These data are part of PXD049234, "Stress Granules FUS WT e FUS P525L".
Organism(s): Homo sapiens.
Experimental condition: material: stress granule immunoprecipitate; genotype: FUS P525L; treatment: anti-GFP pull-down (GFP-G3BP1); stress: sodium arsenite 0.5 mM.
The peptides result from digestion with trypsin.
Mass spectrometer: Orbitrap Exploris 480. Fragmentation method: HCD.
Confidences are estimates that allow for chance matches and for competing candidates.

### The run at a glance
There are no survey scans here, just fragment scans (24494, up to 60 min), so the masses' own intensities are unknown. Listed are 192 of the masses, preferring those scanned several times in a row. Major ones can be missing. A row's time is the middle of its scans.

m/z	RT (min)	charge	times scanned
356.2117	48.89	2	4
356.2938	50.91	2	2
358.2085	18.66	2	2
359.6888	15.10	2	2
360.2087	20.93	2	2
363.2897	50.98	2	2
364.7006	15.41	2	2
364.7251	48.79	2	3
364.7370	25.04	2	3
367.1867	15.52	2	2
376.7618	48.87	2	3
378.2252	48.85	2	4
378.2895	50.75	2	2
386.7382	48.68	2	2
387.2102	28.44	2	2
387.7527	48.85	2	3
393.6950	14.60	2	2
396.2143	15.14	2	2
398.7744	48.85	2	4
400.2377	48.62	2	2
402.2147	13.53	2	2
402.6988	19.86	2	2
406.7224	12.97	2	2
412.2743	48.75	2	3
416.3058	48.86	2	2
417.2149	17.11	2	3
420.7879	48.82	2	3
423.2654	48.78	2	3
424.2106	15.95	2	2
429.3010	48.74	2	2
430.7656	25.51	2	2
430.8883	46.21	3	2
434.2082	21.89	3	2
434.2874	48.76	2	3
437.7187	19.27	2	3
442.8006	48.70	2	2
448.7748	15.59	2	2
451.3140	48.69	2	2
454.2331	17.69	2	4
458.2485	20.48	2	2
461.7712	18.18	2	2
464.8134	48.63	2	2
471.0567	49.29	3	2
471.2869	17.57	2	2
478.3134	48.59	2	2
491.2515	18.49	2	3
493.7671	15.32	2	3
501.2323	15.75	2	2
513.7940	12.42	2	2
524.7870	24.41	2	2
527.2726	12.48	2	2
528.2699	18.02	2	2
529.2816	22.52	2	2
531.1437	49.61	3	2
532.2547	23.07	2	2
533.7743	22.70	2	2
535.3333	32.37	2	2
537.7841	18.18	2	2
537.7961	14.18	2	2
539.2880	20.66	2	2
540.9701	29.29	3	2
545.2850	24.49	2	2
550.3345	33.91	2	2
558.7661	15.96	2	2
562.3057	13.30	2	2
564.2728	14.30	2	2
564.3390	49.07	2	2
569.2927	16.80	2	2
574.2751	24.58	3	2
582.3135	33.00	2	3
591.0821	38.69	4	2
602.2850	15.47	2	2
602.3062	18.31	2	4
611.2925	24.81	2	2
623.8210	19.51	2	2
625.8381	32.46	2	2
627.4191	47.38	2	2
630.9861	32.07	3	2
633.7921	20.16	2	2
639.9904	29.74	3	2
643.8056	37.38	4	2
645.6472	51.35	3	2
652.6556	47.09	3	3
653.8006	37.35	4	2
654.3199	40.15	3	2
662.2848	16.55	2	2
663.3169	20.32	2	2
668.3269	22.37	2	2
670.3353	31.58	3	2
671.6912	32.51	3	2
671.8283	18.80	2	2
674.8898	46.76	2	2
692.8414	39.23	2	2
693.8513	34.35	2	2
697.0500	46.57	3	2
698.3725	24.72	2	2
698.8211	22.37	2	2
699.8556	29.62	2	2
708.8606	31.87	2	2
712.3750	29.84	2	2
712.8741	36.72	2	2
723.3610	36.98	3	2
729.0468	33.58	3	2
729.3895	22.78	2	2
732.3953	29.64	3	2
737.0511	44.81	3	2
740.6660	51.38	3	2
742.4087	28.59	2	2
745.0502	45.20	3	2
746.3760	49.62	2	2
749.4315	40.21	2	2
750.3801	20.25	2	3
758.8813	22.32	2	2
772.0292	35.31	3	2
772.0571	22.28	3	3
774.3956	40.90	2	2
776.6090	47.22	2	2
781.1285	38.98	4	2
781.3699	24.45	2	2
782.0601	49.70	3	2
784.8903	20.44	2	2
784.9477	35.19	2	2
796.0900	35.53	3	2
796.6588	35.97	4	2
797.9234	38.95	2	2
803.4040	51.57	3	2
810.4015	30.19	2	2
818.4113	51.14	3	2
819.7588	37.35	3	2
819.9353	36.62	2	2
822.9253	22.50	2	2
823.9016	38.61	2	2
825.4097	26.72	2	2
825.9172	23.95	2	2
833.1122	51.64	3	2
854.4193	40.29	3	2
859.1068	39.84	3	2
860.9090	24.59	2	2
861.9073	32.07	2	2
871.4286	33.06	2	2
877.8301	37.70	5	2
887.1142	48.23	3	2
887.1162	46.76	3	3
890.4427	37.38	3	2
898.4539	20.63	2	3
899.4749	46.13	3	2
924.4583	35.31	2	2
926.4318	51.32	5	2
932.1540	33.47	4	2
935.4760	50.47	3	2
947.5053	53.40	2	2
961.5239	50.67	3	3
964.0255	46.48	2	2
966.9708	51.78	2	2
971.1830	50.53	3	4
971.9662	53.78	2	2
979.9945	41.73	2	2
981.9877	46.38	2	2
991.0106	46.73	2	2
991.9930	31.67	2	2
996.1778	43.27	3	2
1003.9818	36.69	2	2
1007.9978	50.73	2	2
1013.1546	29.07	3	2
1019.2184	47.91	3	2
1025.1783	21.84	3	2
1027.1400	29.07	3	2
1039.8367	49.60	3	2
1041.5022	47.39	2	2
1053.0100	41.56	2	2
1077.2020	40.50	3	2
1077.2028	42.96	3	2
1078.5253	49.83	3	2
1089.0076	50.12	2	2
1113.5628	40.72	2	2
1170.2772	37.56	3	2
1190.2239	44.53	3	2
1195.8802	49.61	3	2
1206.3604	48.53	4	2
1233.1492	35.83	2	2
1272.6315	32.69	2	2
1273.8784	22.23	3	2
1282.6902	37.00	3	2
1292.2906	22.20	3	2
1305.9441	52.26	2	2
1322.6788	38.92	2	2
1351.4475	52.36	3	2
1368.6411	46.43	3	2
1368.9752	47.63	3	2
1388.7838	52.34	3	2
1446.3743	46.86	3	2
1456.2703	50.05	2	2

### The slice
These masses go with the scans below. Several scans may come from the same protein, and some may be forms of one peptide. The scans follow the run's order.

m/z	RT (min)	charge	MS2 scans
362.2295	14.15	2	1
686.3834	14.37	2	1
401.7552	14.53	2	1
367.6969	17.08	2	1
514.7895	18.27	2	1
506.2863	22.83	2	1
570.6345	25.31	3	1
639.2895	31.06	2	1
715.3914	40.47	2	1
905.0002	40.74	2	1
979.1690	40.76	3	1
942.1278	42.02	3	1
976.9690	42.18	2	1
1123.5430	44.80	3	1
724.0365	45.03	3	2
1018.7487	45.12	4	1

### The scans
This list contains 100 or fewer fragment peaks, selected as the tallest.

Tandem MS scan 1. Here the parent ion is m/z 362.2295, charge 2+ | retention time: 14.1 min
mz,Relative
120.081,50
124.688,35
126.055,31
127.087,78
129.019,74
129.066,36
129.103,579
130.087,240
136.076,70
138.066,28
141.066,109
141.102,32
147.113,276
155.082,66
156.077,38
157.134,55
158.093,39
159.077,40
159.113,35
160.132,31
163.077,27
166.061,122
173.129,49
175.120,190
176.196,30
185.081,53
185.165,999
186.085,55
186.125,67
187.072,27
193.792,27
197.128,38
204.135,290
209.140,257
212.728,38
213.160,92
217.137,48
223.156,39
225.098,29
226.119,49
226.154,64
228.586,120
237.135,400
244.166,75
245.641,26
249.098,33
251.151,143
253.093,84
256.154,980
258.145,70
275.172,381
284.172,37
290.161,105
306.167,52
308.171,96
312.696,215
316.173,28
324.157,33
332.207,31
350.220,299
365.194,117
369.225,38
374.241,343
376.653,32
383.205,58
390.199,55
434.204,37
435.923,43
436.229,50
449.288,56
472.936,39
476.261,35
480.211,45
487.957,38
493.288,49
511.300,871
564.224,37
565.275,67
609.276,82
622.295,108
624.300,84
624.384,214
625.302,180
Labelled peaks: 147.11 y1 +K; 204.14 y2 +G; 275.17 y3 +A; 374.24 y4 +V; 511.30 y5 +H; 256.15 y5++; 624.38 y6 +I; 312.70 y6++; 213.16 b2 +VI; 350.22 b3 +H; 449.29 b4 +V; 129.10 y1-H2O; 130.09 y1-NH3; 186.13 y2-H2O; 258.15 y3-NH3; 332.21 b3-H2O; 185.17 a2; 129.07 AG internal; 209.14 HV-CO internal; 223.16 IH-CO internal; 237.14 HV internal; 251.15 IH internal; 308.17 HVA internal; 365.19 HVAG internal
Proposed sequence: VIHVAGK, near certain, 99%
Source protein: Ataxin-10 (ATXN10, Q9UBB4)

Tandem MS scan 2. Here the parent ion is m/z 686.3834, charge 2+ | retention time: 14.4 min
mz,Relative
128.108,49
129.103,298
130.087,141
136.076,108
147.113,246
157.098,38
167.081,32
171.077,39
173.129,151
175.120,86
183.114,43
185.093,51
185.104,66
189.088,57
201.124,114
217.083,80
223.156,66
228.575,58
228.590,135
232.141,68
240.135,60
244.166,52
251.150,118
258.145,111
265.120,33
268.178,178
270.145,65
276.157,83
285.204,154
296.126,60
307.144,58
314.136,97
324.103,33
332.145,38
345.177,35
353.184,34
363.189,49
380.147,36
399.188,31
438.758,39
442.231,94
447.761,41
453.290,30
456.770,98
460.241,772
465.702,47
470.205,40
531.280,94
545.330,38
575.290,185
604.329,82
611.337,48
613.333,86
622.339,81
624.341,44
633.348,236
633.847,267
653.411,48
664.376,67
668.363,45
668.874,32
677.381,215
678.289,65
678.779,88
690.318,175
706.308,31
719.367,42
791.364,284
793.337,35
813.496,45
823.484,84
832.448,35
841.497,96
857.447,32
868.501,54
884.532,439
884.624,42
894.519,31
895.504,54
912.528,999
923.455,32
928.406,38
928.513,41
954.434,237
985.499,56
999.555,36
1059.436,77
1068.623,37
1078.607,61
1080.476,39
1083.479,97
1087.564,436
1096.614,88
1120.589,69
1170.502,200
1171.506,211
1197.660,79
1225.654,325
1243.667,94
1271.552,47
Labelled peaks: 147.11 y1 +K; 276.16 y2 +E; 363.19 y3 +S; 460.24 y4 +P; 531.28 y5 +A; 719.37 y7 +ST; 832.45 y8 +L; 1087.56 y11 +PAS; 1243.67 y12 +R; 622.34 y12++; 285.20 b2 +KR; 453.29 b4 +PA; 653.41 b6 +SL; 841.50 b8 +ST; 912.53 b9 +A; 456.77 b9++; 1096.61 b11 +PS; 1225.65 b12 +E; 613.33 b12++; 129.10 y1-H2O; 130.09 y1-NH3; 258.15 y2-H2O; 345.18 y3-H2O; 442.23 y4-H2O; 268.18 b2-NH3; 823.48 b8-H2O; 894.52 b9-H2O; 895.50 b9-NH3; 447.76 b9-H2O++; 1078.61 b11-H2O; 604.33 b12-H2O++; 813.50 a8; 884.53 a9; 1068.62 a11; 1197.66 a12; 677.38 prec-H2O++; 157.10 PS-CO internal; 167.08 PS-H2O internal; 171.08 ST-H2O internal; 173.13 SL-CO internal; 183.11 SL-H2O internal; 185.09 PS internal; 189.09 ST internal; 201.12 SL internal; 217.08 SE internal; 270.15 TAP internal; 296.13 PSE-H2O internal; 314.14 PSE internal
Proposed sequence: KRPASLSTAPSEK, near certain, 99%
Source protein: Centrosomal protein of 131 kDa (CEP131, Q9UPN4)

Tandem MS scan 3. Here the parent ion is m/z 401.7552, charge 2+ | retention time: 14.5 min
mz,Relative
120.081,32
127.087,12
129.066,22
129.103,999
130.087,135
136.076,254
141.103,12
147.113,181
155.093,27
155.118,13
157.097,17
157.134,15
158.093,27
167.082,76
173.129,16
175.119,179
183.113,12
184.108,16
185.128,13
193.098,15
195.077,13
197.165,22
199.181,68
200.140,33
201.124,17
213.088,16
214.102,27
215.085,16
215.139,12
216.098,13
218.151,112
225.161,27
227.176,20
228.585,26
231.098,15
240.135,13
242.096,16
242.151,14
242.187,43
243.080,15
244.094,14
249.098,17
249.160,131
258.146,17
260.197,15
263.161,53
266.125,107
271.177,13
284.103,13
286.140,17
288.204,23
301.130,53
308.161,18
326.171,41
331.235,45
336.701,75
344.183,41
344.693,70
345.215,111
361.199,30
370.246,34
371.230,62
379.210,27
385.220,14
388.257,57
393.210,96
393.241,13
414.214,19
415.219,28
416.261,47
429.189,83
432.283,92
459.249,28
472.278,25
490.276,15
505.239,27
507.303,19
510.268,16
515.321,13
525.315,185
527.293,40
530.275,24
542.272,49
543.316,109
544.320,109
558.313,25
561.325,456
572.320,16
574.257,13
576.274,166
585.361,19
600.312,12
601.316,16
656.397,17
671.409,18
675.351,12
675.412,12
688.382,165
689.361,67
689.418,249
Labelled peaks: 147.11 y1 +K; 218.15 y2 +A; 331.24 y3 +L; 432.28 y4 +T; 561.33 y5 +E; 689.42 y6 +K; 345.22 y6++; 242.19 b2 +LK; 371.23 b3 +E; 472.28 b4 +T; 585.36 b5 +L; 656.40 b6 +A; 129.10 y1-H2O; 130.09 y1-NH3; 200.14 y2-H2O; 201.12 y2-NH3; 543.32 y5-H2O; 671.41 y6-H2O; 336.70 y6-NH3++; 225.16 b2-NH3; 393.24 prec-NH3++; 326.17 ETL-H2O internal; 344.18 ETL internal; 415.22 ETLA internal
Proposed sequence: LKETLAK, near certain, 99%
Source protein: Protein FAM98A (FAM98A, Q8NCA5)

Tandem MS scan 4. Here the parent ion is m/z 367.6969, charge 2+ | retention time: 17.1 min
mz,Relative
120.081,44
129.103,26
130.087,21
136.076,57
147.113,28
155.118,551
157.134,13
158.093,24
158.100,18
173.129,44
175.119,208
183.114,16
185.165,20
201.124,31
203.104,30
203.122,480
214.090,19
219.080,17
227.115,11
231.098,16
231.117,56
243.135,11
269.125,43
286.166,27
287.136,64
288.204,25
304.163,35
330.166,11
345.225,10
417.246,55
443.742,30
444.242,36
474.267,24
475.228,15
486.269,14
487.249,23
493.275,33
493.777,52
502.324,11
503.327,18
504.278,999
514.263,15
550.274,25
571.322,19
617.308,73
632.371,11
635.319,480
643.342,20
Labelled peaks: 147.11 y1 +K; 417.25 y4 +NVG; 635.32 y6 +AM(ox); 129.10 y1-H2O; 130.09 y1-NH3; 571.32 y6-CH4SO
Proposed sequence: VAM(ox)NVGK, toss-up, 40%; else another sequence or form, toss-up, 60%
Source protein: General transcription factor 3C polypeptide 1 (GTF3C1, Q12789), if the peptide is right

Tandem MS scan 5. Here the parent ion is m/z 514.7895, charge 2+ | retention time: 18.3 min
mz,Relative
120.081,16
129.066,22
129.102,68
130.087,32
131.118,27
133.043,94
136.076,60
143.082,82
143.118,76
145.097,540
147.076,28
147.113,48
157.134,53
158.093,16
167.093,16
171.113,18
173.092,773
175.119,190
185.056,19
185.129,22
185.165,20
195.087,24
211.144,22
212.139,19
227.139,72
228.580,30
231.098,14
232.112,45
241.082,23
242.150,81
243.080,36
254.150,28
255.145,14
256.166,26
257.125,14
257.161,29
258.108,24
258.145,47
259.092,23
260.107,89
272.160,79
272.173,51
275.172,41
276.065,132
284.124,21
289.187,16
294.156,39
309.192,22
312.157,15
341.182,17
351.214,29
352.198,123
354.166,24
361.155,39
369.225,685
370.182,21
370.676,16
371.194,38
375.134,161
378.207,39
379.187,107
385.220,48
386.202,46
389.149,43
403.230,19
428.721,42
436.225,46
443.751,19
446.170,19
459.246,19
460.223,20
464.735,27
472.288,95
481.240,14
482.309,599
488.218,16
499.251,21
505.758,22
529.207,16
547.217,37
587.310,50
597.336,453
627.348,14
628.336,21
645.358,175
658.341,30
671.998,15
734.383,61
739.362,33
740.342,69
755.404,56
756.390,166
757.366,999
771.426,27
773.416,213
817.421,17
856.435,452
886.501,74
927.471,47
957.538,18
Labelled peaks: 147.11 y1 +K; 275.17 y2 +Q; 403.23 y3 +Q; 645.36 y5 +EL; 773.42 y6 +Q; 886.50 y7 +I; 443.75 y7++; 957.54 y8 +A; 143.08 b2 +AA; 256.17 b3 +I; 129.10 y1-H2O; 130.09 y1-NH3; 257.16 y2-H2O; 258.15 y2-NH3; 385.22 y3-H2O; 386.20 y3-NH3; 627.35 y5-H2O; 628.34 y5-NH3; 755.40 y6-H2O; 756.39 y6-NH3; 378.21 y6-H2O++
Proposed sequence: AAIQELQQK, very likely, 90%
Source protein: Centrosomal protein of 131 kDa (CEP131, Q9UPN4)
Further peaks fit a co-eluting peptide: TAVC(cam)DIPPR, 2+, precursor 514.76. Ions: 173.09 b2; 175.12 y1; 272.16 b3; 272.17 y2; 369.23 y3; 482.31 y4; 547.22 b5; 597.34 y5; 757.37 y6; 856.44 y7; 927.47 y8

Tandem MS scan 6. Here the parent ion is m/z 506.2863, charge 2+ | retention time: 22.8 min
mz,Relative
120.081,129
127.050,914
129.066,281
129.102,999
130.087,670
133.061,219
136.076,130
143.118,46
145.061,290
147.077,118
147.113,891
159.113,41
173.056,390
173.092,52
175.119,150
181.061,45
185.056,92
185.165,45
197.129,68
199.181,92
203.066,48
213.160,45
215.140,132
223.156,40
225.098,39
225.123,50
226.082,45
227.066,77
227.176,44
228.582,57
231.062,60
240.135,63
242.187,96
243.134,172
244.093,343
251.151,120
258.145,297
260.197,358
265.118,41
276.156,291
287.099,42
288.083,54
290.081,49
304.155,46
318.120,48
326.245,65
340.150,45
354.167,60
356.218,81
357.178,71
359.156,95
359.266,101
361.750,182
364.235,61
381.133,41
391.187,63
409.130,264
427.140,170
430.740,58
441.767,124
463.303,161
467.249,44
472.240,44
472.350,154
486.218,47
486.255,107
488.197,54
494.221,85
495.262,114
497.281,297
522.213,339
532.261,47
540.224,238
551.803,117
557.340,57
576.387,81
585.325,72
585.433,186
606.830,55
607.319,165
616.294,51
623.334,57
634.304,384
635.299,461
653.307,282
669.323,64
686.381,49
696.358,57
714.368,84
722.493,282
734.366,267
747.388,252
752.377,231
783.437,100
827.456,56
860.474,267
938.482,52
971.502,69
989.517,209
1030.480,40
Labelled peaks: 147.11 y1 +K; 260.20 y2 +L; 359.27 y3 +V; 472.35 y4 +L; 585.43 y5 +L; 722.49 y6 +H; 361.75 y6++; 441.77 y7++ +C(cam); 290.08 b2 +EC(cam); 427.14 b3 +H; 540.22 b4 +L; 653.31 b5 +L; 752.38 b6 +V; 129.10 y1-H2O; 130.09 y1-NH3; 242.19 y2-H2O; 409.13 b3-H2O; 522.21 b4-H2O; 635.30 b5-H2O; 734.37 b6-H2O; 497.28 prec-H2O++; 326.25 LLV internal; 364.24 HLL internal; 463.30 HLLV internal
Proposed sequence: EC(cam)HLLVLK, near certain, 99%
Source protein: CCR4-NOT transcription complex subunit 1 (CNOT1, A5YKK6)

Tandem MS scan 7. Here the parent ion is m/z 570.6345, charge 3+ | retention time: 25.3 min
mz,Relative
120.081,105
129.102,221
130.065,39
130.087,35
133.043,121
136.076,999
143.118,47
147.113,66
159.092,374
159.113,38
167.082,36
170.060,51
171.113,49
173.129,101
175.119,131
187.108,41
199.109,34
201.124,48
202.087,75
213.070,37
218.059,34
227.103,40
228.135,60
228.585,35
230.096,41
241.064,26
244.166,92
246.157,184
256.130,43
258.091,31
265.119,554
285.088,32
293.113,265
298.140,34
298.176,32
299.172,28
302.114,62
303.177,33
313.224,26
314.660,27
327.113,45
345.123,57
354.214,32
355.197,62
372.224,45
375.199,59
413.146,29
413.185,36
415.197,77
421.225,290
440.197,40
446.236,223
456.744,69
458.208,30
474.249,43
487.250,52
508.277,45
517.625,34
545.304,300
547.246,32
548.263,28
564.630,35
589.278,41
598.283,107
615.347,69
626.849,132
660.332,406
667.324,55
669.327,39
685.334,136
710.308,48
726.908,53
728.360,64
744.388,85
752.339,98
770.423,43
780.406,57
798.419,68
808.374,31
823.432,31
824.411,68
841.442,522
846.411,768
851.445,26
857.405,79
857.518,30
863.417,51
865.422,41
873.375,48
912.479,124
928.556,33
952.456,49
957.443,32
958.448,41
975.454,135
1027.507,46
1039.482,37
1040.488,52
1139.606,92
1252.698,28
Labelled peaks: 147.11 y1 +K; 244.17 y2 +P; 372.22 y3 +Q; 487.25 y4 +D; 615.35 y5 +K; 744.39 y6 +E; 841.44 y7 +P; 421.23 y7++; 912.48 y8 +A; 456.74 y8++; 1139.61 y11 +GGL; 1252.70 y12 +L; 626.85 y12++; 726.91 y14++ +SI; 258.09 b2 +C(cam)P; 345.12 b3 +S; 458.21 b4 +I; 685.33 b7 +LGG; 798.42 b8 +L; 129.10 y1-H2O; 130.09 y1-NH3; 354.21 y3-H2O; 355.20 y3-NH3; 299.17 y5-H2O++; 823.43 y7-H2O; 824.41 y7-NH3; 327.11 b3-H2O; 440.20 b4-H2O; 667.32 b7-H2O; 780.41 b8-H2O; 851.45 b9-H2O; 133.04 a1; 230.10 a2; 770.42 a8; 564.63 prec-H2O+++; 228.14 LGG internal; 298.14 APE internal; 298.18 PSI internal; 598.28 PEKDQ internal
Proposed sequence: C(cam)PSILGGLAPEKDQPK, near certain, 99%
Source protein: CCR4-NOT transcription complex subunit 1 (CNOT1, A5YKK6)
Further peaks fit a co-eluting peptide: YEWDVAEAR, 2+, precursor 569.76. Ions: 175.12 y1; 246.16 y2; 293.11 b2; 375.20 y3; 446.24 y4; 545.30 y5; 660.33 y6; 846.41 y7; 975.45 y8

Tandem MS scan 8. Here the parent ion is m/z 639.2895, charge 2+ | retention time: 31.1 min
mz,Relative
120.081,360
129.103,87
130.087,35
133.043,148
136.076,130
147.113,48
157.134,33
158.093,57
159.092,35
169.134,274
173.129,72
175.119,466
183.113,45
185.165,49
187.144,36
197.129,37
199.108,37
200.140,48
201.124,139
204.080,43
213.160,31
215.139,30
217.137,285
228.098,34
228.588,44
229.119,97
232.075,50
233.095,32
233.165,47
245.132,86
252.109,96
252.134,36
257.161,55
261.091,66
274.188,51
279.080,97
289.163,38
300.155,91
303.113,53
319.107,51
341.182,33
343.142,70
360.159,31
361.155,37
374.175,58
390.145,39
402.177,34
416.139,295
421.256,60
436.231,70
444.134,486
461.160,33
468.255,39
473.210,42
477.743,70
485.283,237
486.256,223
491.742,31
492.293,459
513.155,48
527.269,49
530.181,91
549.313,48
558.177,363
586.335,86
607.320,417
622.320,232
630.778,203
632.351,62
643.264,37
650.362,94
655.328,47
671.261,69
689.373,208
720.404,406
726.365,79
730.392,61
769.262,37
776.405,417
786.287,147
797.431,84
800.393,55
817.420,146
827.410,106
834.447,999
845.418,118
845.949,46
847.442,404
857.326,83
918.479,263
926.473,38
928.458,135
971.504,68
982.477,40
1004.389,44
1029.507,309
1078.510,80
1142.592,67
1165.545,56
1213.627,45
Labelled peaks: 175.12 y1 +R; 274.19 y2 +V; 421.26 y3 +F; 492.29 y4 +A; 607.32 y5 +D; 720.40 y6 +L; 834.45 y7 +N; 971.50 y8 +H; 486.26 y8++; 444.13 b3 +C(pyrocam)YH; 558.18 b4 +N; 671.26 b5 +L; 786.29 b6 +D; 857.33 b7 +A; 1004.39 b8 +F; 158.09 y1-NH3; 257.16 y2-NH3; 817.42 y7-NH3; 477.74 y8-NH3++; 769.26 b6-NH3; 279.08 a2; 416.14 a3; 530.18 a4; 643.26 a5; 630.78 prec-NH3++; 201.12 LD-CO internal; 229.12 LD internal; 252.11 HN internal; 300.16 LDA internal; 120.08 Imm-F; 136.08 Imm-Y
Proposed sequence: C(pyrocam)YHNLDAFVR, likely, 75%; else another sequence or form, long shot, 25%
Source protein: CCR4-NOT transcription complex subunit 1 (CNOT1, A5YKK6), if the peptide is right

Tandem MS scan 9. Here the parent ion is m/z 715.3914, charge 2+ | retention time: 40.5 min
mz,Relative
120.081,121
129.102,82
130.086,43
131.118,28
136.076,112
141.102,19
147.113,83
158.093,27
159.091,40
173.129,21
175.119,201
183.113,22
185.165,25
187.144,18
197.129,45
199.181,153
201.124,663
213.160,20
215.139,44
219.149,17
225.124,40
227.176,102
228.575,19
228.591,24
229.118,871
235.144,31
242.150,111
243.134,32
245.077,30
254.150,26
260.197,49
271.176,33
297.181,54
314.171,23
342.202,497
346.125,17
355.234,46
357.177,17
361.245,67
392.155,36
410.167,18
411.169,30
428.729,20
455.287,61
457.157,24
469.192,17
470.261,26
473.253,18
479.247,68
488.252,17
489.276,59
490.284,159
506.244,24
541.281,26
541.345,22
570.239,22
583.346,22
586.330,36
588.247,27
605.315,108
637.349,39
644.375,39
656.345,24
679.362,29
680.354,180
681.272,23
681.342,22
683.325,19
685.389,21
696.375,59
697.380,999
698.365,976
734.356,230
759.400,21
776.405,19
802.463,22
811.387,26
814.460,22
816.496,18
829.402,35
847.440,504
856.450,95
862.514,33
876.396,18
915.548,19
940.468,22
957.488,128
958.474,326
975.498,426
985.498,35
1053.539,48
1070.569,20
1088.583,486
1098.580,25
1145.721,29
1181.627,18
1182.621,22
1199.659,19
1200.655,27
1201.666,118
Labelled peaks: 147.11 y1 +K; 260.20 y2 +L; 361.25 y3 +T; 490.28 y4 +E; 605.32 y5 +D; 734.36 y6 +E; 847.44 y7 +L; 975.50 y8 +Q; 488.25 y8++; 1088.58 y9 +L; 1201.67 y10 +L; 229.12 b2 +DL; 342.20 b3 +L; 455.29 b4 +L; 583.35 b5 +Q; 129.10 y1-H2O; 130.09 y1-NH3; 957.49 y8-H2O; 958.47 y8-NH3; 479.25 y8-H2O++; 1070.57 y9-H2O; 201.12 a2; 187.14 TL-CO internal; 197.13 TL-H2O internal; 199.18 LL-CO internal; 215.14 TL internal; 225.12 LE-H2O internal; 227.18 LL internal; 242.15 LQ internal; 243.13 LE internal; 245.08 ED internal; 346.13 DET internal; 355.23 LLQ internal
Proposed sequence: DLLLQLEDETLK, near certain, 99%
Source protein: Amyloid beta precursor protein binding family B member 1 (APBB1, O00213)

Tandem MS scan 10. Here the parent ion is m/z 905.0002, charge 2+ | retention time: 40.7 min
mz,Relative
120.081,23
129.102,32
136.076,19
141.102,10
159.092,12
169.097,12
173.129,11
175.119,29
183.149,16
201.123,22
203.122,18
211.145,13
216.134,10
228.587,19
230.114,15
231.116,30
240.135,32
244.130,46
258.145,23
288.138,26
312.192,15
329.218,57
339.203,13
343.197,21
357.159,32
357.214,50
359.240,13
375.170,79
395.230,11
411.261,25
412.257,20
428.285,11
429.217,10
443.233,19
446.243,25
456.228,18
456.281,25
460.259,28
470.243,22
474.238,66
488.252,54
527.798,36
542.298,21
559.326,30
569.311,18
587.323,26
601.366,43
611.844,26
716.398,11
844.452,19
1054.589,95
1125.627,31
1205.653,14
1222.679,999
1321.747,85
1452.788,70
Labelled peaks: 175.12 y1 +R; 359.24 y3 +AL; 601.37 y5 +LE; 716.40 y6 +D; 844.45 y7 +Q; 1054.59 y9 +PI; 527.80 y9++; 1125.63 y10 +A; 1222.68 y11 +P; 611.84 y11++; 1321.75 y12 +V; 1452.79 y13 +M; 201.12 b2 +LS; 258.15 b3 +G; 357.21 b4 +V; 488.25 b5 +M; 587.32 b6 +V; 1205.65 y11-NH3; 240.14 b3-H2O; 339.20 b4-H2O; 470.24 b5-H2O; 569.31 b6-H2O; 173.13 a2; 329.22 a4; 460.26 a5; 559.33 a6; 141.10 PA-CO internal; 169.10 PA internal; 183.15 PI-CO internal; 203.12 VM-CO internal; 211.15 PI internal; 231.12 VM internal; 244.13 SGV internal; 288.14 GVM internal; 375.17 SGVM internal
Proposed sequence: LSGVMVPAPIQDLEALR, near certain, 99%
Source protein: Ataxin-10 (ATXN10, Q9UBB4)

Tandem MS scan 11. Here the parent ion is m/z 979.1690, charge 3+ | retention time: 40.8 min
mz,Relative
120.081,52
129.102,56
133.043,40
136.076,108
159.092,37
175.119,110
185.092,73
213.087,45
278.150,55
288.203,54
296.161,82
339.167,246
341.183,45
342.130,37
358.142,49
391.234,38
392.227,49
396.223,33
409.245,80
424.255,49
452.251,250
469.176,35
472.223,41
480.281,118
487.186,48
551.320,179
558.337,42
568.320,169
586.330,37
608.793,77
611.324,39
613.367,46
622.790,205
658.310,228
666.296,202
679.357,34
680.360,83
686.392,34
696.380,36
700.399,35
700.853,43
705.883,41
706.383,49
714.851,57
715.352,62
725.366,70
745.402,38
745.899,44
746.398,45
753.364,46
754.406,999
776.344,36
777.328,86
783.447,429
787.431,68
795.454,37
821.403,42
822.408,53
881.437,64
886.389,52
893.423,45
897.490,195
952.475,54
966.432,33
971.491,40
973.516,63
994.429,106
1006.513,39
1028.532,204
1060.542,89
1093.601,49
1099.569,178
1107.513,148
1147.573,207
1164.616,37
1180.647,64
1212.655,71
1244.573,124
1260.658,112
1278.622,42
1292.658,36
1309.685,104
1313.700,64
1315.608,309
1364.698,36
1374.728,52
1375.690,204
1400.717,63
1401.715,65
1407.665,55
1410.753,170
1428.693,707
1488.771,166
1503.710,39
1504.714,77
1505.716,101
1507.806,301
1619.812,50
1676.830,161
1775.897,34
Labelled peaks: 175.12 y1 +R; 288.20 y2 +L; 558.34 y5 +AQA; 686.39 y6 +Q; 783.45 y7 +P; 392.23 y7++; 897.49 y8 +N; 1028.53 y9 +M; 1099.57 y10 +A; 1212.66 y11 +L; 1313.70 y12 +T; 1410.75 y13 +P; 705.88 y13++; 1507.81 y14 +P; 754.41 y14++; 358.14 b3 +C(pyrocam)IT; 487.19 b4 +E; 994.43 b8; 1107.51 b9 +L; 1244.57 b10 +H; 622.79 b10++; 1315.61 b11 +A; 658.31 b11++; 1428.69 b12 +I; 714.85 b12++; 745.40 y14-H2O++; 745.90 y14-NH3++; 469.18 b4-H2O; 966.43 a8; 278.15 PPT-H2O internal; 296.16 PPT internal; 409.25 IPPT internal; 480.28 PPTLA internal; 611.32 PPTLAM internal; 706.38 y13++ isotope; 715.35 b12++ isotope; 746.40 y14-NH3++ isotope
Proposed sequence: C(pyrocam)ITELEQHLHAIPPTLAMNPQAQALR, likely, 70%; else another sequence or form, long shot, 30%
Source protein: CCR4-NOT transcription complex subunit 1 (CNOT1, A5YKK6), if the peptide is right

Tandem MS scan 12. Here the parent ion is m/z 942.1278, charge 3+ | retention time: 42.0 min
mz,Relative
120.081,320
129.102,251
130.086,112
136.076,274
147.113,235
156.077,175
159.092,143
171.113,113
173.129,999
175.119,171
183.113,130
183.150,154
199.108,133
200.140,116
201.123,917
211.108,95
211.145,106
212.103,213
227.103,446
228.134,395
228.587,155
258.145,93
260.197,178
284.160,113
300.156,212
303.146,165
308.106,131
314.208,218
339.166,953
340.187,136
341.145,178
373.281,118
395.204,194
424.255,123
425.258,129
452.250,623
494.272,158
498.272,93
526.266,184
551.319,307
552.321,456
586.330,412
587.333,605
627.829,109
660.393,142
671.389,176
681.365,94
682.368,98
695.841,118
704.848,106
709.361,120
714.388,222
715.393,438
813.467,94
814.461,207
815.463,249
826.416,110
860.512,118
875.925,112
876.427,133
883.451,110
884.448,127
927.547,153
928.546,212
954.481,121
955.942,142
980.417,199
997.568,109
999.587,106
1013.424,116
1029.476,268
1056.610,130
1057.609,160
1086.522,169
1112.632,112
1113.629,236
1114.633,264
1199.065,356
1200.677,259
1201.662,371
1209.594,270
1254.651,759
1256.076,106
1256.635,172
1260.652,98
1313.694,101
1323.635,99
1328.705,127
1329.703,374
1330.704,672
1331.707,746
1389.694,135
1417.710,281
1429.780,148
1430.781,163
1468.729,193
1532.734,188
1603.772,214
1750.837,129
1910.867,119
Labelled peaks: 147.11 y1 +K; 260.20 y2 +L; 373.28 y3 +I; 660.39 y6 +ATD; 860.51 y8 +TV; 997.57 y9 +H; 1254.65 y11 +PC(cam); 627.83 y11++; 1417.71 y12 +Y; 709.36 y12++; 1532.73 y13 +D; 1603.77 y14 +A; 1750.84 y15 +F; 875.93 y15++; 1910.87 y16 +C(cam); 955.94 y16++; 1029.48 y17++ +F; 1199.07 y20++ +PEI; 1256.08 y21++ +N; 201.12 b2 +SL; 314.21 b3 +I; 129.10 y1-H2O; 130.09 y1-NH3; 183.11 b2-H2O; 173.13 a2; 340.19 PEI internal; 341.15 NPE internal; 120.08 Imm-F; 136.08 Imm-Y; 876.43 y15++ isotope
Proposed sequence: SLINPEIFC(cam)FADYPC(cam)HTVATDILK, near certain, 99%
Source protein: CCR4-NOT transcription complex subunit 1 (CNOT1, A5YKK6)

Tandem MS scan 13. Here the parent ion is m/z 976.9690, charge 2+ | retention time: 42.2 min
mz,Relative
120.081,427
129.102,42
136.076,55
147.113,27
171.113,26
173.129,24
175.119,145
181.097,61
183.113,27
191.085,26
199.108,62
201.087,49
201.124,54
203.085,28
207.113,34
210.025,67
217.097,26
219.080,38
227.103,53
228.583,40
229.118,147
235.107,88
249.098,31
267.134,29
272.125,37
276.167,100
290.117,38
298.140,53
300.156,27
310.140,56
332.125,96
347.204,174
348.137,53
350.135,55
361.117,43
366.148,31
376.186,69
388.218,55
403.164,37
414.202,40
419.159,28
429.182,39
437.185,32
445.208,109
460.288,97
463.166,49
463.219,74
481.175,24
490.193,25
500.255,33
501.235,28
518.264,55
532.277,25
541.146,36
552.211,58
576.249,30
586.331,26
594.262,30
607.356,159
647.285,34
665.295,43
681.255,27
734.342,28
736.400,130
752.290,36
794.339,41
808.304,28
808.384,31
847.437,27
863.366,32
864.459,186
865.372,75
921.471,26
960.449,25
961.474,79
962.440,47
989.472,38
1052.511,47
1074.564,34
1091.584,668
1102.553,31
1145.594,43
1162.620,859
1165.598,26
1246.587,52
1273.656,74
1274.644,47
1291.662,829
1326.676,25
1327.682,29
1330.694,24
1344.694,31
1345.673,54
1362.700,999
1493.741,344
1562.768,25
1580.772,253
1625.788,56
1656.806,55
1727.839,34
Labelled peaks: 147.11 y1 +K; 388.22 y4 +PSG; 532.28 y6 +GS; 808.38 y8 +FE; 921.47 y9 +L; 1052.51 y10 +M; 1165.60 y11 +L; 1625.79 y15; 199.11 b2 +PT; 129.10 y1-H2O; 181.10 b2-H2O; 310.14 b3-H2O; 171.11 a2; 300.16 a3; 120.08 Imm-F
Proposed sequence: PTEPTDFLMLFEGSPSGK, very likely, 85%; else another sequence or form, long shot, 15%
Source protein: Centrosomal protein of 131 kDa (CEP131, Q9UPN4)

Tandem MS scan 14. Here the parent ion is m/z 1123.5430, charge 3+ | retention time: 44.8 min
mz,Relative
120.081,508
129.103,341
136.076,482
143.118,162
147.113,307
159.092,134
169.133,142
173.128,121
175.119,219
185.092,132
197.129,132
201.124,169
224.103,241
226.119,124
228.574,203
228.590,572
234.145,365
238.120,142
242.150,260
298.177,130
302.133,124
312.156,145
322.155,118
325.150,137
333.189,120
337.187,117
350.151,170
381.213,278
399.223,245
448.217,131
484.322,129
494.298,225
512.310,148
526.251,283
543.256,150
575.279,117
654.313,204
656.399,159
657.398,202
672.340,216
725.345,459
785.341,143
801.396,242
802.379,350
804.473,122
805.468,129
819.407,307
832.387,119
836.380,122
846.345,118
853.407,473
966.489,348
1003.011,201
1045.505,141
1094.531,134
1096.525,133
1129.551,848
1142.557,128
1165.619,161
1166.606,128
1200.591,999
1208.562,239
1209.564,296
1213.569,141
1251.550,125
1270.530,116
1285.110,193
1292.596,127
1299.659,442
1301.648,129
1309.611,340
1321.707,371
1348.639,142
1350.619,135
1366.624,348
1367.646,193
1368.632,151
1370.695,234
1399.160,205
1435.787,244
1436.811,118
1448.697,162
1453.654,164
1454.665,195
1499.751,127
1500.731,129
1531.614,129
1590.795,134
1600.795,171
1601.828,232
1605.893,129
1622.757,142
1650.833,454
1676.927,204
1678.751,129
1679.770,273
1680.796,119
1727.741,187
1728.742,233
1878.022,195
Labelled peaks: 147.11 y1 +K; 234.15 y2 +S; 526.25 y4 +YE; 654.31 y5 +Q; 725.35 y6 +A; 853.41 y7 +Q; 966.49 y8 +I; 1129.55 y9 +Y; 1200.59 y10 +A; 1299.66 y11 +V; 1370.70 y12 +A; 1499.75 y13 +E; 1600.80 y14 +T; 1094.53 y29+++; 185.09 b2 +SP; 298.18 b3 +L; 399.22 b4 +T; 512.31 b5 +I; 672.34 b6 +C(cam); 819.41 b7 +F; 1045.51 b9 +PE; 1208.56 b10 +Y; 1309.61 b11 +T; 1366.62 b12 +G; 129.10 y1-H2O; 836.38 y7-NH3; 381.21 b4-H2O; 494.30 b5-H2O; 801.40 b7-H2O; 1348.64 b12-H2O; 242.15 IQ internal; 302.13 TEA internal; 120.08 Imm-F; 136.08 Imm-Y; 1209.56 b10 isotope
Proposed sequence: SPLTIC(cam)FPEYTGPSAFTEAVAYIQAQYESK, near certain, 99%
Source protein: a variant or close relative of Guanine nucleotide-binding protein G(o) subunit alpha (GNAO1, P09471)

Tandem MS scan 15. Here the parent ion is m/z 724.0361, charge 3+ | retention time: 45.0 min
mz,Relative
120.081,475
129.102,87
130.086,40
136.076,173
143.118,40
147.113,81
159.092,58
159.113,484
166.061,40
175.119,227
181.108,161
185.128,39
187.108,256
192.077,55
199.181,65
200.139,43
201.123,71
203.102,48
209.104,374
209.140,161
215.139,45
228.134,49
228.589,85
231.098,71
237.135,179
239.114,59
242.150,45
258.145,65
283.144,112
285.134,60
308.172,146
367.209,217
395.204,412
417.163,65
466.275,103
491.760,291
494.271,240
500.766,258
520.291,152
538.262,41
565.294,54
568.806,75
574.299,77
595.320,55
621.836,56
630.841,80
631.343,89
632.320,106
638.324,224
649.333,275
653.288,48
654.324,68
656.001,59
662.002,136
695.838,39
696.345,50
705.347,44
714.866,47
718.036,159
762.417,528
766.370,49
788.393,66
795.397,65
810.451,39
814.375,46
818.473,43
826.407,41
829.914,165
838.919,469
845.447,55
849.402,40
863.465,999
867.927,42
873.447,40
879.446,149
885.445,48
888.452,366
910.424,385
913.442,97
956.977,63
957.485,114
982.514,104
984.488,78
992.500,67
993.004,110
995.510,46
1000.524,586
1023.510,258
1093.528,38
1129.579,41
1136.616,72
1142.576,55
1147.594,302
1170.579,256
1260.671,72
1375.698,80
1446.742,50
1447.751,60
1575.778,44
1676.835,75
Labelled peaks: 175.12 y1 +R; 520.29 y4 +TLM; 649.33 y5 +E; 762.42 y6 +I; 863.47 y7 +T; 1000.52 y8 +H; 500.77 y8++; 1147.59 y9 +F; 574.30 y9++; 1260.67 y10 +L; 630.84 y10++; 1375.70 y11 +D; 1446.74 y12 +A; 1575.78 y13 +E; 788.39 y13++; 1676.84 y14 +T; 838.92 y14++; 888.45 y15++ +V; 956.98 y16++ +H; 638.32 y16+++; 992.50 y17++ +A; 662.00 y17+++; 187.11 b2 +SV; 258.15 b3 +A; 395.20 b4 +H; 494.27 b5 +V; 595.32 b6 +T; 795.40 b8 +EA; 910.42 b9 +D; 1023.51 b10 +L; 1170.58 b11 +F; 654.32 b12++ +H; 845.45 y7-H2O; 982.51 y8-H2O; 491.76 y8-H2O++; 1129.58 y9-H2O; 565.29 y9-H2O++; 621.84 y10-H2O++; 714.87 y12-H2O++; 829.91 y14-H2O++; 879.45 y15-H2O++; 695.84 b13-H2O++; 159.11 a2; 367.21 a4; 466.28 a5; 995.51 a10; 1142.58 a11; 718.04 prec-H2O+++; 181.11 AH-CO internal; 201.12 VT internal; 203.10 TE-CO internal; 209.10 AH internal; 209.14 HV-CO internal; 215.14 TI internal; 231.10 TE internal; 237.14 HV internal; 239.11 HT internal; 285.13 FH internal; 308.17 VAH internal; 417.16 TEAD internal; 120.08 Imm-F; 631.34 y10++ isotope; 696.35 b13-H2O++ isotope; 957.49 y16++ isotope; 993.00 y17++ isotope; 1447.75 y12 isotope
Proposed sequence: SVAHVTEADLFHTIETLMR, near certain, 99%
Source protein: CCR4-NOT transcription complex subunit 1 (CNOT1, A5YKK6)

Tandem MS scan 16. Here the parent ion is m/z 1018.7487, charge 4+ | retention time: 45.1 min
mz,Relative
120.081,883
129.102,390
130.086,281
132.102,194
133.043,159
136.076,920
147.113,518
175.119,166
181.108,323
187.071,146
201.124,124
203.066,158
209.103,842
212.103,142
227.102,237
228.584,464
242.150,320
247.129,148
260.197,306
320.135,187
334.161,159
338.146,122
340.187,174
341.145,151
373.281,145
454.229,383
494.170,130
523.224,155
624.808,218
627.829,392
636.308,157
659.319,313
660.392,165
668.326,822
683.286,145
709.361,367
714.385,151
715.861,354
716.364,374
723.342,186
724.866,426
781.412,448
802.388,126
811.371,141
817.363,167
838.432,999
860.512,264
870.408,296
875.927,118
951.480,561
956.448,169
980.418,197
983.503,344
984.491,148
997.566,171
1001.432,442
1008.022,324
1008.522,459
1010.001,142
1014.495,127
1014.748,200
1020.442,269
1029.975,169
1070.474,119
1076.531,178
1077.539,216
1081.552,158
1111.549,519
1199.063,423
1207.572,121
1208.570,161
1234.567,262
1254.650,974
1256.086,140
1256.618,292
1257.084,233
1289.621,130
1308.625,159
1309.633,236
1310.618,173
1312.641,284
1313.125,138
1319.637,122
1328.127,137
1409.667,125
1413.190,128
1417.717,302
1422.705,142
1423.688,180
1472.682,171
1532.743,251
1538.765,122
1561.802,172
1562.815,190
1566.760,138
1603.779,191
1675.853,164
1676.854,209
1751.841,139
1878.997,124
Against scan 12, this peptide measures about 1247.60 Da heavier. Shared peaks include scan 12's y11++, y12, y12++, y13, y14, y15++, y20++ and y21++. Shifted by that mass: scan 12's b3 to 1561.80 (b14 here).
Labelled peaks: 147.11 y1 +K; 260.20 y2 +L; 373.28 y3 +I; 660.39 y6 +ATD; 860.51 y8 +TV; 997.57 y9 +H; 1254.65 y11 +PC(cam); 627.83 y11++; 1417.72 y12 +Y; 709.36 y12++; 1532.74 y13 +D; 1603.78 y14 +A; 802.39 y14++; 875.93 y15++ +F; 1199.06 y20++; 1256.09 y21++ +N; 1312.64 y22++ +I; 209.10 b2 +HA; 338.15 b3 +E; 523.22 b5 +GQ; 636.31 b6 +L; 723.34 b7 +S; 870.41 b8 +F; 983.50 b9 +I; 1111.55 b10 +Q; 624.81 b11++ +H; 668.33 b12++ +S; 724.87 b13++ +L; 1561.80 b14 +I; 781.41 b14++; 1675.85 b15 +N; 838.43 b15++; 951.48 b17++ +PE; 1008.02 b18++ +I; 1081.55 b19++ +F; 1328.13 b23++; 1409.67 b24++ +Y; 129.10 y1-H2O; 130.09 y1-NH3; 320.14 b3-H2O; 659.32 b12-H2O++; 715.86 b13-H2O++; 181.11 a2; 1014.50 prec-NH3++++; 187.07 EG internal; 201.12 LS internal; 212.10 NP internal; 227.10 PE internal; 242.15 QL internal; 340.19 PEI internal; 341.15 NPE internal; 454.23 INPE internal; 494.17 C(cam)FAD internal; 120.08 Imm-F; 133.04 Imm-C(cam); 136.08 Imm-Y; 716.36 b13-H2O++ isotope; 1008.52 b18++ isotope; 1014.75 prec-NH3++++ isotope; 1562.82 b14 isotope; 1676.85 b15 isotope
Proposed sequence: HAEGQLSFIQHSLINPEIFC(cam)FADYPC(cam)HTVATDILK, near certain, 99%
Source protein: CCR4-NOT transcription complex subunit 1 (CNOT1, A5YKK6)

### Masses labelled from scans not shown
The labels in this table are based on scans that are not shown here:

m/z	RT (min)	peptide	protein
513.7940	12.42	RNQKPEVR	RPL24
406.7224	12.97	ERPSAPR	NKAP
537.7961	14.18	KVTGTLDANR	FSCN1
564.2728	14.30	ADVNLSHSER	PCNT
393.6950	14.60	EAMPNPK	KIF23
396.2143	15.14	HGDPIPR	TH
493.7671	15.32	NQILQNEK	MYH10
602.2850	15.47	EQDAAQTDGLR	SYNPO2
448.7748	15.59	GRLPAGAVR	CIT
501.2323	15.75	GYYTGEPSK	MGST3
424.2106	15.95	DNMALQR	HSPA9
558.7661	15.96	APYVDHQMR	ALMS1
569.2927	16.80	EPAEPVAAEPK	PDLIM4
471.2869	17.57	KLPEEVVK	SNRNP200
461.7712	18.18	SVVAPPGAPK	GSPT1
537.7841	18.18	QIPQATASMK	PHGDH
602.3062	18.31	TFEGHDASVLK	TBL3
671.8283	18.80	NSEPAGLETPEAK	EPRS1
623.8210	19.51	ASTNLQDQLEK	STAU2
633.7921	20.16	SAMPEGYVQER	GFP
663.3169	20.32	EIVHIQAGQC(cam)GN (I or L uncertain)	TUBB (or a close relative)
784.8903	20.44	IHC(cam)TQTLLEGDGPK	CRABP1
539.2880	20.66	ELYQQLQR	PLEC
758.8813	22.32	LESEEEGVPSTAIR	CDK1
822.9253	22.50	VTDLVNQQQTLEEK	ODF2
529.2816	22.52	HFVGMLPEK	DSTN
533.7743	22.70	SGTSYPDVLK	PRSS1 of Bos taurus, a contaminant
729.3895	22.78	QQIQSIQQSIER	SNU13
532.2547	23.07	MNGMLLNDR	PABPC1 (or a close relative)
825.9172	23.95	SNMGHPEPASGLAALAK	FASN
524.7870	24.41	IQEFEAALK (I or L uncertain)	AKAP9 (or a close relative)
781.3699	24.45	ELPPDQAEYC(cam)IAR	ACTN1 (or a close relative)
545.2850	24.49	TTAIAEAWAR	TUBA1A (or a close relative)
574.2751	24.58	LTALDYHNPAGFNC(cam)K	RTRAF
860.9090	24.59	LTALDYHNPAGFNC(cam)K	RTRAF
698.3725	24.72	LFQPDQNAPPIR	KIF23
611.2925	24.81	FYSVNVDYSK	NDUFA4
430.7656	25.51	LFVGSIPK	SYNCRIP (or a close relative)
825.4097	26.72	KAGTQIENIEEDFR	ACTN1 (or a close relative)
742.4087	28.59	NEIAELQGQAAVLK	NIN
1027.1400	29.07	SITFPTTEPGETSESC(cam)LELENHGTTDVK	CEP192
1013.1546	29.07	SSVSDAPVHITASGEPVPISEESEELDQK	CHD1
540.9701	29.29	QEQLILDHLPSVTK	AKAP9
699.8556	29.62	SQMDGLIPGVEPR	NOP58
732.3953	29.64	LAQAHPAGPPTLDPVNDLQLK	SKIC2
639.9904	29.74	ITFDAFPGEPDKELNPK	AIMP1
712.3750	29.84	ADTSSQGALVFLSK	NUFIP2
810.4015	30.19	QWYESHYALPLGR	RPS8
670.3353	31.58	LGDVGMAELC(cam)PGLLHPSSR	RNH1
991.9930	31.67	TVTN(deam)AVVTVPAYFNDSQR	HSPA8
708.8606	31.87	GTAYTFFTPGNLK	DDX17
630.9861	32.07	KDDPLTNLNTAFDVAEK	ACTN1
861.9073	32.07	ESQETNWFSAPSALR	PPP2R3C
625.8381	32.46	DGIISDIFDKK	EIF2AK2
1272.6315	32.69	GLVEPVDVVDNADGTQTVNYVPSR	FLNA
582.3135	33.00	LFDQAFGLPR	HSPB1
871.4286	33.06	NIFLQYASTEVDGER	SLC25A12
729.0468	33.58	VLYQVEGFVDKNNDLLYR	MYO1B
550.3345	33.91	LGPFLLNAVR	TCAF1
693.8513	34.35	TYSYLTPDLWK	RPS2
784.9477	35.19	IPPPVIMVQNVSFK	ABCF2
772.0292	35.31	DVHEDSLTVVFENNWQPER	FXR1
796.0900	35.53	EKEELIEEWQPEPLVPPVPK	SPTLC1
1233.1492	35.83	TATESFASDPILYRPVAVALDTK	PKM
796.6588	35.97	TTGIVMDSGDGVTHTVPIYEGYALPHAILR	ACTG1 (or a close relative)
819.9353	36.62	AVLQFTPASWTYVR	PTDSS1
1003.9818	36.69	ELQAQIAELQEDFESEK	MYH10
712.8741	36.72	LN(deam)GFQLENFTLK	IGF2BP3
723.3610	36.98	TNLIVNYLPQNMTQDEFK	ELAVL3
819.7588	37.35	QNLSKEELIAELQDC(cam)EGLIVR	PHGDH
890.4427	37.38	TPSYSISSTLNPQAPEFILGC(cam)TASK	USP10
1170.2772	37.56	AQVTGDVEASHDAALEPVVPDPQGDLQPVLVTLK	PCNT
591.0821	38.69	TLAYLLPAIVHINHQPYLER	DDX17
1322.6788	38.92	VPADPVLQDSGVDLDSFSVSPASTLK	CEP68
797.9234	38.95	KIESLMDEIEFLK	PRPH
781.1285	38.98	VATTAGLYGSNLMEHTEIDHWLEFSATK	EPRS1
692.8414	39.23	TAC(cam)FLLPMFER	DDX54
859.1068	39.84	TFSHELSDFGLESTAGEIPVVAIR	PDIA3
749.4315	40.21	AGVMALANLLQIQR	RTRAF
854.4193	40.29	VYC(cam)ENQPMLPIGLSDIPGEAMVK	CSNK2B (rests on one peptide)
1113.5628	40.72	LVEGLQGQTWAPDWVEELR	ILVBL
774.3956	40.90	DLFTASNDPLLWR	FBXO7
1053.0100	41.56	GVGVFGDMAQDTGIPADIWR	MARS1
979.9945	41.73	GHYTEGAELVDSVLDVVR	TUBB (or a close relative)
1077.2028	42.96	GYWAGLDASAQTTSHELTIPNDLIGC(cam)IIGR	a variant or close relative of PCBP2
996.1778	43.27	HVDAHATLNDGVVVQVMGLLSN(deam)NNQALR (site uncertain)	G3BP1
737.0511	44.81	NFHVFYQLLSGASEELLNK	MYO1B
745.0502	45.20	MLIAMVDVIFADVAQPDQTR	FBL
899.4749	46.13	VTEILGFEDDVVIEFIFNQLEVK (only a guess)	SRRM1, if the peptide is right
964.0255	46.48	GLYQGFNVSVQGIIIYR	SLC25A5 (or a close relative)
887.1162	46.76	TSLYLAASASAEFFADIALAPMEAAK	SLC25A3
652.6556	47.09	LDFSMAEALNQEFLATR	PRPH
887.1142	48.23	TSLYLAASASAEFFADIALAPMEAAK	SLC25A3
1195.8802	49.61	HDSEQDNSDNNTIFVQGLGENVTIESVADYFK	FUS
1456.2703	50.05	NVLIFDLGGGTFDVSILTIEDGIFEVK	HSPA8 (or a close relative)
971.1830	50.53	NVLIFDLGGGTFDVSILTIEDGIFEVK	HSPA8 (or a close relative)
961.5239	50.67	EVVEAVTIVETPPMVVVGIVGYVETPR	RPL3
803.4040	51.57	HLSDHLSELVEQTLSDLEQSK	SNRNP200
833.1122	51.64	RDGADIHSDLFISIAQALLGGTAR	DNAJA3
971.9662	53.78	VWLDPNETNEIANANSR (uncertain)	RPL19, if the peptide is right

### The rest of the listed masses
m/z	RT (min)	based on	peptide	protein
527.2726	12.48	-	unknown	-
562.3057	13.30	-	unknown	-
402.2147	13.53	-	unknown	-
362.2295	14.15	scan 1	VIHVAGK	ATXN10
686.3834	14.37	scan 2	KRPASLSTAPSEK	CEP131
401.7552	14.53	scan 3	LKETLAK	FAM98A
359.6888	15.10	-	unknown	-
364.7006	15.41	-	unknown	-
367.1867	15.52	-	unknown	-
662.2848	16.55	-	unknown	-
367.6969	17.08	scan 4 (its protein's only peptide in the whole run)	VAM(ox)NVGK (only a guess)	GTF3C1, if the peptide is right (rests on one peptide)
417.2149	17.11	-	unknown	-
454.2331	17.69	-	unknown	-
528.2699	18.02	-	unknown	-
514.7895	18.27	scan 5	AAIQELQQK	CEP131
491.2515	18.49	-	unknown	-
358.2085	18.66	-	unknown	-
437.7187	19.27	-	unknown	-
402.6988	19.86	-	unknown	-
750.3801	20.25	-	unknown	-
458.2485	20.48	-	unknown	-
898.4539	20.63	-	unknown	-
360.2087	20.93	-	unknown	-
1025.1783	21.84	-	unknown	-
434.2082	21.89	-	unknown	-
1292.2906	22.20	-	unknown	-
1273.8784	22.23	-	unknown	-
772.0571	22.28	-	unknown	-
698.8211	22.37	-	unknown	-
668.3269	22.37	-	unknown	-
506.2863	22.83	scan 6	EC(cam)HLLVLK	CNOT1
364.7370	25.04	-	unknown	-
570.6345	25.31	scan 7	C(cam)PSILGGLAPEKDQPK	CNOT1
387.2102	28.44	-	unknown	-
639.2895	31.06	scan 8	C(pyrocam)YHNLDAFVR (uncertain)	CNOT1, if the peptide is right
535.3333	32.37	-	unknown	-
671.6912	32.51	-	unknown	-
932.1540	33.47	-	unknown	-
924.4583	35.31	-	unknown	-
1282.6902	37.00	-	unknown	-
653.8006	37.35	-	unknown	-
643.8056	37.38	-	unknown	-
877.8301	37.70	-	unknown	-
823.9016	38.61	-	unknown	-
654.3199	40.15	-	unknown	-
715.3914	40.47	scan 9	DLLLQLEDETLK	APBB1
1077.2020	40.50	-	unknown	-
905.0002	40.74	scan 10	LSGVMVPAPIQDLEALR	ATXN10
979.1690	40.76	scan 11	C(pyrocam)ITELEQHLHAIPPTLAMNPQAQALR (uncertain)	CNOT1, if the peptide is right
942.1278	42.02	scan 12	SLINPEIFC(cam)FADYPC(cam)HTVATDILK	CNOT1
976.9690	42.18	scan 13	PTEPTDFLMLFEGSPSGK	CEP131
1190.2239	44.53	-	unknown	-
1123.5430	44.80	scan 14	SPLTIC(cam)FPEYTGPSAFTEAVAYIQAQYESK	a variant or close relative of GNAO1
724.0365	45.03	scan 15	SVAHVTEADLFHTIETLMR	CNOT1
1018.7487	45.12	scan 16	HAEGQLSFIQHSLINPEIFC(cam)FADYPC(cam)HTVATDILK	CNOT1
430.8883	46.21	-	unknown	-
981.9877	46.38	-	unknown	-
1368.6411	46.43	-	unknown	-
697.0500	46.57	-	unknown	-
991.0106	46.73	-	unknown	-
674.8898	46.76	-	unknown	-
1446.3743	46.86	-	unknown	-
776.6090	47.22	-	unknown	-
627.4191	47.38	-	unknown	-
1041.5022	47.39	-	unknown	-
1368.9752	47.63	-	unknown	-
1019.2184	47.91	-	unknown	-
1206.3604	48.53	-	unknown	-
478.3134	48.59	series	likely an ethoxylated polymer, in a series with steps of C2H4O	-
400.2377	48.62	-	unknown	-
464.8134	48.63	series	likely an ethoxylated polymer, in a series with steps of C2H4O	-
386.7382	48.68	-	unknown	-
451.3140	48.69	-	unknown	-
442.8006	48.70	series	likely an ethoxylated polymer, in a series with steps of C2H4O	-
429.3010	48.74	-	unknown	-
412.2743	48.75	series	likely an ethoxylated polymer, in a series with steps of C2H4O	-
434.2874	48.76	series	likely an ethoxylated polymer, in a series with steps of C2H4O	-
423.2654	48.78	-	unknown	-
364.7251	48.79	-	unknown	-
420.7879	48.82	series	likely an ethoxylated polymer, in a series with steps of C2H4O	-
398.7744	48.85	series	likely an ethoxylated polymer, in a series with steps of C2H4O	-
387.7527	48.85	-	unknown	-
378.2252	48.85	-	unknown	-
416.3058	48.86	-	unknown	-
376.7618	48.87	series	likely an ethoxylated polymer, in a series with steps of C2H4O	-
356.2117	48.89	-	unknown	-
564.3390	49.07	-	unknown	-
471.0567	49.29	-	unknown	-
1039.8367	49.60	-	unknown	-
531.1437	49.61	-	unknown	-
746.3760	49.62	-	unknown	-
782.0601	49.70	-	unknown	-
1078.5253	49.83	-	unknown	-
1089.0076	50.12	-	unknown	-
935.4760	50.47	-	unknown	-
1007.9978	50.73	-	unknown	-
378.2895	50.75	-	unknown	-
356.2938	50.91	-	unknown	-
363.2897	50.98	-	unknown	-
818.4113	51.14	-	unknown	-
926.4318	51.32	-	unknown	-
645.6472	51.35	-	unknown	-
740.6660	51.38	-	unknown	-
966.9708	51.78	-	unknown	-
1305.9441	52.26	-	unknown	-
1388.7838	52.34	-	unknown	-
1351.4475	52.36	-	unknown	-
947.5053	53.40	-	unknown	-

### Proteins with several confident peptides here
- Scans 1 and 10: 2 peptides of Ataxin-10 (ATXN10, Q9UBB4). These scans cover residues 11-27 and 339-345 of its 475 residues.
- Scans 2, 5 and 13: 3 peptides of Centrosomal protein of 131 kDa (CEP131, Q9UPN4). These scans cover residues 92-122 and 338-346 of its 1083 residues.
- Scans 6, 7, 12, 15 and 16: 5 peptides of CCR4-NOT transcription complex subunit 1 (CNOT1, A5YKK6). These scans cover residues 401-435, 624-639, 1686-1693 and 1775-1793 of its 2376 residues. Scans 8 and 11 may belong here too.